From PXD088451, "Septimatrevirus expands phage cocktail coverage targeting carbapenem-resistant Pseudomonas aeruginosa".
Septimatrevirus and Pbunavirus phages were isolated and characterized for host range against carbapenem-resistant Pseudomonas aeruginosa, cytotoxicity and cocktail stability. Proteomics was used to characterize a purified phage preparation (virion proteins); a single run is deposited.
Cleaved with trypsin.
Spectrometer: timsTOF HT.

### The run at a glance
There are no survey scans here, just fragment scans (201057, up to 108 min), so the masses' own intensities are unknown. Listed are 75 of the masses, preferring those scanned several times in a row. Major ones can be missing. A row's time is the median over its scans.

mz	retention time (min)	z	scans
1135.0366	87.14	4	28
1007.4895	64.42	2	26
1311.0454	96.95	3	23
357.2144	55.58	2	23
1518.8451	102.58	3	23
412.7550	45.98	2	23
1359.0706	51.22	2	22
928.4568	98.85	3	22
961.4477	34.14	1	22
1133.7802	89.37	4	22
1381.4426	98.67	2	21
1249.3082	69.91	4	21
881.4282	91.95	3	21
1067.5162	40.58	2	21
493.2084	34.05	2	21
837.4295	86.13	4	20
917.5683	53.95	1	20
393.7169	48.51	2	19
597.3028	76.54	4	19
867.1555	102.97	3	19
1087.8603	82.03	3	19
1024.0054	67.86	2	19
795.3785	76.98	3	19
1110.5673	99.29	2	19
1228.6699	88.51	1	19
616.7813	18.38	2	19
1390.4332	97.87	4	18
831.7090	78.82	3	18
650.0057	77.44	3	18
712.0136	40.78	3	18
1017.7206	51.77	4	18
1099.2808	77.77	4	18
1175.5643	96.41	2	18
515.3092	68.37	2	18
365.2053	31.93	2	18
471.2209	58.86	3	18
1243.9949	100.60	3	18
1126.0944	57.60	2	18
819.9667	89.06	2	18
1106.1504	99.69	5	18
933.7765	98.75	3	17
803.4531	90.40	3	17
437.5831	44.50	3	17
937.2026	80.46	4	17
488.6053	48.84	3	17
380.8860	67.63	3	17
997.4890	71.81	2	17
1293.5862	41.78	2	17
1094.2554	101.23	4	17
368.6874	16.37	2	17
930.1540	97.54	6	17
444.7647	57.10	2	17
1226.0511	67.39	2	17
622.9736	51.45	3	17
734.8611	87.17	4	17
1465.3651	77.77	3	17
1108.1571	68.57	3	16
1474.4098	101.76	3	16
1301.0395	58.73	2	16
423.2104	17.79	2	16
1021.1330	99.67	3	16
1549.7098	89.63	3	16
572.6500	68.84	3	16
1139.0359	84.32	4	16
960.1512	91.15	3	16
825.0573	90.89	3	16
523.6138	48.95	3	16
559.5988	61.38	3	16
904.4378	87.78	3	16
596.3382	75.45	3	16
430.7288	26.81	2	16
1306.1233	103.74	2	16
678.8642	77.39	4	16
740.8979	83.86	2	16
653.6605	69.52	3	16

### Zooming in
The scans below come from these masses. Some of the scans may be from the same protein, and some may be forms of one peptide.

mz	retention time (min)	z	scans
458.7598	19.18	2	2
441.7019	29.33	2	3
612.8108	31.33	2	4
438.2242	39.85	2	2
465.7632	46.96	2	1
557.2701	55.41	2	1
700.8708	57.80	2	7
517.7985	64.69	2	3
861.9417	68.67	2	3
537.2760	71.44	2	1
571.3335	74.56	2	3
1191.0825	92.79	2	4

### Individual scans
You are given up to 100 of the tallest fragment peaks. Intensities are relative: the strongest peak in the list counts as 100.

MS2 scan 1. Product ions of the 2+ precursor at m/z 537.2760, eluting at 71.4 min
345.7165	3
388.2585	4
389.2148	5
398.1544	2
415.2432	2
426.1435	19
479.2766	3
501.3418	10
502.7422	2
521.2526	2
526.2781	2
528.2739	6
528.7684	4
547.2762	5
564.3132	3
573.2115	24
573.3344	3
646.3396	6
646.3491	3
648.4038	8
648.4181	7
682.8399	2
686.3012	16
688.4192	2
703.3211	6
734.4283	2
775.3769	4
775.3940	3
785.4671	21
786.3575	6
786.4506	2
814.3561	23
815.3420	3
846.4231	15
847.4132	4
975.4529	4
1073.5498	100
Fragment matches:
* 388.2585 = y3
* 501.3418 = y4
* 648.4038 = y5
* 785.4671 = y6
* 426.1435 = b3
* 573.2115 = b4
* 686.3012 = b5
* 814.3561 = b6
* 398.1544 = a3
* 786.3575 = a6
* 528.2739 = precursor-H2O^2
* 528.7684 = precursor-NH3^2
* 1073.5498 = precursor
* 526.2781 = HFLQ internal
Best match: [+27.9949]-MEHFLQIK
Confidence: about even
Other contenders: [+27.9949]-MEHFIQIK - about even

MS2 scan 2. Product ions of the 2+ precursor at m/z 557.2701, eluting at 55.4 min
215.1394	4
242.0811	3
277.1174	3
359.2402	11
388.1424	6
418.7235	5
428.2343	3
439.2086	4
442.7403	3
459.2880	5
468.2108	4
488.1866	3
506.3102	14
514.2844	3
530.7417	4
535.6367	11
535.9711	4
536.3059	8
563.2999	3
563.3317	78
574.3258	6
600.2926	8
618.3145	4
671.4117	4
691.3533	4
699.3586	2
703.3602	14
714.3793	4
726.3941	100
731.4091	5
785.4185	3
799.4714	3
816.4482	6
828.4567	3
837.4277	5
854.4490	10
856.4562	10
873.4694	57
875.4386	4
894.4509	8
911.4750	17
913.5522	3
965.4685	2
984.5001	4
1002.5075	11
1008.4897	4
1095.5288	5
Fragment matches:
* 359.2402 = y3
* 506.3102 = y4
* 563.3317 = y5
* 726.3941 = y6
* 854.4490 = y7
* 911.4750 = y8
* 388.1424 = b4
* 837.4277 = y7-NH3
* 894.4509 = y8-NH3
* 242.0811 = b3-H2O
Best match: DSGQYGFALR
Confidence: almost certain

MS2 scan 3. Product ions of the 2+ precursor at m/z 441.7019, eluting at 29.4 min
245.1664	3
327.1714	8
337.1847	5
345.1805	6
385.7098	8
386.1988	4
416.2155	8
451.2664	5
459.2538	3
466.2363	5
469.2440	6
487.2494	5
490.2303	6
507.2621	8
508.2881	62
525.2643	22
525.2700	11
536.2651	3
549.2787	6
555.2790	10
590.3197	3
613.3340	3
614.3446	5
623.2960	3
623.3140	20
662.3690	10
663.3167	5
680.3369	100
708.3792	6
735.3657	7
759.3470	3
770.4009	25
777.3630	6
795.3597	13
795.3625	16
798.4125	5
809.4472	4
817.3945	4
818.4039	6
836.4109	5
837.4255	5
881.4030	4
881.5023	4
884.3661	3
Fragment matches:
* 451.2664 = y3
* 508.2881 = y4
* 623.3140 = y5
* 680.3369 = y6
* 795.3625 = y7
Best match: SDGDGLYR
Confidence: almost certain

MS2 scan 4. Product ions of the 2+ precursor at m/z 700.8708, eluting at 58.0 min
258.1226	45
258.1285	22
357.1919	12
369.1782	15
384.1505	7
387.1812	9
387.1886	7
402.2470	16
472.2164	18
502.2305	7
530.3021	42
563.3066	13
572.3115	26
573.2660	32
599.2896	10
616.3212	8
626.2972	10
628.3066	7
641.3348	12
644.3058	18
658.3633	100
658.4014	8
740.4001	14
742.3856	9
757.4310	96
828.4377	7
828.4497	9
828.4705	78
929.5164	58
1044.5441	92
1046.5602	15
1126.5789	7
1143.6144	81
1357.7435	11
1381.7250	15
Fragment matches:
* 402.2470 = y3
* 530.3021 = y4
* 658.3633 = y5
* 757.4310 = y6
* 828.4705 = y7
* 929.5164 = y8
* 1044.5441 = y9
* 1143.6144 = y10
* 572.3115 = y10^2
* 258.1226 = b2
* 357.1919 = b3
* 472.2164 = b4
* 573.2660 = b5
* 644.3058 = b6
* 641.3348 = y5-NH3
* 740.4001 = y6-NH3
* 1126.5789 = y10-NH3
* 563.3066 = y10-H2O^2
* 626.2972 = b6-H2O
* 387.1886 = VDTA internal
* 502.2305 = WVDT internal
Best match: AWVDTAVQQNLR
Confidence: almost certain

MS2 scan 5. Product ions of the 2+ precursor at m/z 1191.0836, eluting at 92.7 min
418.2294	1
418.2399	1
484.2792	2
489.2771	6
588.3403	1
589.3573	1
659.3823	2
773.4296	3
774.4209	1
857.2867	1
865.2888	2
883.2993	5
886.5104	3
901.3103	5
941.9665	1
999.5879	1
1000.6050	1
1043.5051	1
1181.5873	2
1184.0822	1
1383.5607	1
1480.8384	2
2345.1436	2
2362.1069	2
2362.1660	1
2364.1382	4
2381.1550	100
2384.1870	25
Fragment matches:
* 588.3403 = y6
* 659.3823 = y7
* 773.4296 = y8
* 2381.1550 = precursor
Best match: HFC[+57.0215]NFAWLFLASNNAQVSALA
Confidence: about even

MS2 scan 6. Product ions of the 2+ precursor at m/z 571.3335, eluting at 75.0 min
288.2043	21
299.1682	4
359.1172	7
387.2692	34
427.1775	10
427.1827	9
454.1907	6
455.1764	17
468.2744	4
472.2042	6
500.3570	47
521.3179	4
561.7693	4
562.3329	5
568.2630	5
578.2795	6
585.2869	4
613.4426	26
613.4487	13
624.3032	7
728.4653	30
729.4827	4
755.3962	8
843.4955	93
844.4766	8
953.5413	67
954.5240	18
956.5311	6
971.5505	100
Fragment matches:
* 288.2043 = y2
* 387.2692 = y3
* 500.3570 = y4
* 613.4426 = y5
* 728.4653 = y6
* 843.4955 = y7
* 971.5505 = y8
* 299.1682 = b3
* 755.3962 = b7
* 953.5413 = y8-H2O
* 954.5240 = y8-NH3
* 624.3032 = b6-H2O
* 562.3329 = precursor-H2O^2
* 472.2042 = IQDD internal
Best match: GIQDDLLVLR
Confidence: almost certain

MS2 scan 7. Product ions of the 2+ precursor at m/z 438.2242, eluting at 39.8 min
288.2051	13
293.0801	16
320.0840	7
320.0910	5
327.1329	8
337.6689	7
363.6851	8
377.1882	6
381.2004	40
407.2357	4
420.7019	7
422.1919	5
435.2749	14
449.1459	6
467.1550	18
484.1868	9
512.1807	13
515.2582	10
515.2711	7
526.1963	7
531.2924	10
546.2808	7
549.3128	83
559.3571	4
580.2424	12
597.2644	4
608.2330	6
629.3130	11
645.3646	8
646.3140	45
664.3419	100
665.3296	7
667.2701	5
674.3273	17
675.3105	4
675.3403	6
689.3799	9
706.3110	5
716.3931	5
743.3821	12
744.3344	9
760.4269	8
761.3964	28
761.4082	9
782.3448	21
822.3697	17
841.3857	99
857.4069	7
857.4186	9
Fragment matches:
* 288.2051 = y2
* 435.2749 = y3
* 549.3128 = y4
* 664.3419 = y5
* 761.3964 = y6
* 381.2004 = y6^2
* 327.1329 = b3
* 743.3821 = y6-H2O
Best match: NPDNFIR
Confidence: highly likely

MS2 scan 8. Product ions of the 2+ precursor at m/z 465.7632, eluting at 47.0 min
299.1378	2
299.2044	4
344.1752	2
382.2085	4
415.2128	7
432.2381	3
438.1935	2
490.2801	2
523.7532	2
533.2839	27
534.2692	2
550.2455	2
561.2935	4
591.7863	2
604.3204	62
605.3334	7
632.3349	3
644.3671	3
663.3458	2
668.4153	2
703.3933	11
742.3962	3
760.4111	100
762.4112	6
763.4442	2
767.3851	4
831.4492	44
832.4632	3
Fragment matches:
* 432.2381 = y3
* 533.2839 = y4
* 604.3204 = y5
* 703.3933 = y6
* 760.4111 = y7
* 831.4492 = y8
* 344.1752 = y2-NH3
* 415.2128 = y3-NH3
* 742.3962 = y7-H2O
Best match: VAGVATAWR
Confidence: almost certain

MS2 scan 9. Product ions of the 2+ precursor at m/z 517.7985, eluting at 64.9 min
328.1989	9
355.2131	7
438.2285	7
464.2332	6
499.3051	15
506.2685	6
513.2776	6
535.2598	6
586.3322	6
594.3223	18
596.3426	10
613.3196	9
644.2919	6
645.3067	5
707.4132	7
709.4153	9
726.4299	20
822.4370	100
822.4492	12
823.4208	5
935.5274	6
Fragment matches:
* 594.3223 = y6
* 707.4132 = y7
* 822.4370 = y8
* 935.5274 = y9
Best match: VIDLSFAAAK
Confidence: highly likely

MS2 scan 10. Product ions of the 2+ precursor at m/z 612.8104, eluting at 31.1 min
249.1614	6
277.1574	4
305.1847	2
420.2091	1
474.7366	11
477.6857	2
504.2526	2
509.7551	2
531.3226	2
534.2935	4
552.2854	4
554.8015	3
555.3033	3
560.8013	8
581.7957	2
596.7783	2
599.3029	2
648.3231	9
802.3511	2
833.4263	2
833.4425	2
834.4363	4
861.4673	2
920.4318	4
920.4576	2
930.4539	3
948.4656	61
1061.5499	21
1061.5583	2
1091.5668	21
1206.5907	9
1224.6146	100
Fragment matches:
* 305.1847 = y3
* 420.2091 = y4
* 648.3231 = y6
* 833.4425 = y8
* 948.4656 = y9
* 474.7366 = y9^2
* 1061.5499 = y10
* 277.1574 = b2
* 920.4318 = b8
* 930.4539 = y9-H2O
* 249.1614 = a2
* 1224.6146 = precursor
Best match: YIN[+0.9840]GKDIDGTK
Confidence: almost certain

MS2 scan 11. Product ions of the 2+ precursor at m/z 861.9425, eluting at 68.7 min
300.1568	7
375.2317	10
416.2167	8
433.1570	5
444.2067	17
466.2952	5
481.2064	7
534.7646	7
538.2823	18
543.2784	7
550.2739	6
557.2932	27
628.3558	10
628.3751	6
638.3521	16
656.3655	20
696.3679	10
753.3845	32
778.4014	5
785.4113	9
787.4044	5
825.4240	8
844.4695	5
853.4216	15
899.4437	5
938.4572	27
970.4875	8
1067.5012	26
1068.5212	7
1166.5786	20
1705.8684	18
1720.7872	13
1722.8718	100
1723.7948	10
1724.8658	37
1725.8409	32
Fragment matches:
* 375.2317 = y3
* 696.3679 = y6
* 753.3845 = y7
* 938.4572 = y9
* 1067.5012 = y10
* 1166.5786 = y11
* 444.2067 = b5
* 557.2932 = b6
* 656.3655 = b7
* 785.4113 = b8
* 899.4437 = b9
* 970.4875 = b10
* 638.3521 = b7-H2O
* 853.4216 = precursor-NH3^2
* 1722.8718 = precursor
* 300.1568 = GLE internal
Best match: GSGLELVENAGGTYSLR
Confidence: almost certain

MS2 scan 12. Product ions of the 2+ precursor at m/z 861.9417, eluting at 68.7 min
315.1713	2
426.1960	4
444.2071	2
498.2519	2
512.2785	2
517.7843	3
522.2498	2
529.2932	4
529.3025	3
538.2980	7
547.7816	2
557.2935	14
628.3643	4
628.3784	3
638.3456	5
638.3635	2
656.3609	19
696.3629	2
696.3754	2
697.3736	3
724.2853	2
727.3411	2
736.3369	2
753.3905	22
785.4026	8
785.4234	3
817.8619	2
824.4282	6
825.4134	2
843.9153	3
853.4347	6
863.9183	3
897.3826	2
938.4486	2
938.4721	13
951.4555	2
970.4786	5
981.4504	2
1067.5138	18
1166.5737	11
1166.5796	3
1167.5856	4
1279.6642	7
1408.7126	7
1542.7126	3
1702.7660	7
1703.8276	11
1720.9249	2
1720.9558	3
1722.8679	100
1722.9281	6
The same precursor as scan 11 and at about the same time. Recurring here: scan 11's b7, b8, b10, y6, y7, y9, y10 and y11.
Fragment matches:
* 538.2980 = y4
* 696.3629 = y6
* 753.3905 = y7
* 824.4282 = y8
* 938.4721 = y9
* 1067.5138 = y10
* 1166.5796 = y11
* 1279.6642 = y12
* 1408.7126 = y13
* 315.1713 = b4
* 444.2071 = b5
* 557.2935 = b6
* 656.3609 = b7
* 785.4026 = b8
* 970.4786 = b10
* 426.1960 = b5-H2O
* 638.3456 = b7-H2O
* 628.3643 = a7
* 853.4347 = precursor-NH3^2
* 1722.8679 = precursor
* 1167.5856 = y11 iso1
Best match: GSGLELVENAGGTYSLR
Confidence: almost certain

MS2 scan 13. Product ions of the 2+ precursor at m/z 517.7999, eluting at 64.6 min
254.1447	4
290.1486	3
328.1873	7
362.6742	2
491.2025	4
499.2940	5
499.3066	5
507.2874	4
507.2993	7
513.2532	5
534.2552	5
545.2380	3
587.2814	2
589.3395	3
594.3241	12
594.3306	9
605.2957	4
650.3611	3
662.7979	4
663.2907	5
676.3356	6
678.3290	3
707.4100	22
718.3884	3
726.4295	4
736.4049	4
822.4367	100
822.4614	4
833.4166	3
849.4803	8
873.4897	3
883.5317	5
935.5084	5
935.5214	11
Same precursor as scan 9 and at about the same time. Recurring here: that scan's y6, y7, y8 and y9.
Fragment matches:
* 594.3241 = y6
* 707.4100 = y7
* 822.4367 = y8
* 935.5214 = y9
* 328.1873 = b3
* 290.1486 = FAA internal
Best match: VIDLSFAAAK
Confidence: almost certain

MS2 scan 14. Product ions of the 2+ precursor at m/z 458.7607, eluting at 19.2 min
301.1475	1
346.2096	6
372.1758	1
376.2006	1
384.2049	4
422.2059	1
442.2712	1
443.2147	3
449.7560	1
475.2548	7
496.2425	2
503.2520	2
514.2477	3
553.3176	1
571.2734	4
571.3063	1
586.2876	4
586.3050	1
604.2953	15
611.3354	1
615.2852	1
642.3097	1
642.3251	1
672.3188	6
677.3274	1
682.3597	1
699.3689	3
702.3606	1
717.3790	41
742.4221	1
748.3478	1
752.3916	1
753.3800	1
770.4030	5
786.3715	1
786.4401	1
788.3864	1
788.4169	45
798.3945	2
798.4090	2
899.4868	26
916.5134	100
Fragment matches:
* 346.2096 = y4
* 475.2548 = y5
* 604.2953 = y6
* 717.3790 = y7
* 788.4169 = y8
* 442.2712 = b4
* 571.3063 = b5
* 699.3689 = b7
* 770.4030 = b8
* 586.2876 = y6-H2O
* 752.3916 = b8-H2O
* 753.3800 = b8-NH3
* 449.7560 = precursor-H2O^2
* 916.5134 = precursor
* 372.1758 = LEE internal
* 443.2147 = ALEE internal
Best match: KALEEAGAK
Confidence: almost certain

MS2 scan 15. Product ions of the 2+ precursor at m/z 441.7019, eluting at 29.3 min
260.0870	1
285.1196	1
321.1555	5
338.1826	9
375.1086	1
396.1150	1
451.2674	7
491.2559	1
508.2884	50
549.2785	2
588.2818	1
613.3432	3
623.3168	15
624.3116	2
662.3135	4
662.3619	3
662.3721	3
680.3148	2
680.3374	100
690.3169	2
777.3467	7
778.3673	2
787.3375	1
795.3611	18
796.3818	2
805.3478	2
The same precursor as scan 3 and at about the same time. Shared peaks include that scan's y3, y4, y5, y6 and y7.
Fragment matches:
* 338.1826 = y2
* 451.2674 = y3
* 508.2884 = y4
* 623.3168 = y5
* 680.3374 = y6
* 795.3611 = y7
* 260.0870 = b3
* 321.1555 = y2-NH3
* 491.2559 = y4-NH3
* 777.3467 = y7-H2O
Best match: SDGDGLYR
Confidence: almost certain

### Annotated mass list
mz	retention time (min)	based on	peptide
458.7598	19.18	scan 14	KALEEAGAK
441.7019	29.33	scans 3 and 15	SDGDGLYR
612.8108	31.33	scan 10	YIN[+0.9840]GKDIDGTK
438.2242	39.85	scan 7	NPDNFIR
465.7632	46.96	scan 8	VAGVATAWR
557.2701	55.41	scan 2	DSGQYGFALR
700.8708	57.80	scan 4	AWVDTAVQQNLR
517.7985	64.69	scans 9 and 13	VIDLSFAAAK
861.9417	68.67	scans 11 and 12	GSGLELVENAGGTYSLR
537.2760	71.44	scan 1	[+27.9949]-MEHFLQIK (I or L uncertain)
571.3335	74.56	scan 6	GIQDDLLVLR
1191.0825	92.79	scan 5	HFC[+57.0215]NFAWLFLASNNAQVSALA (uncertain)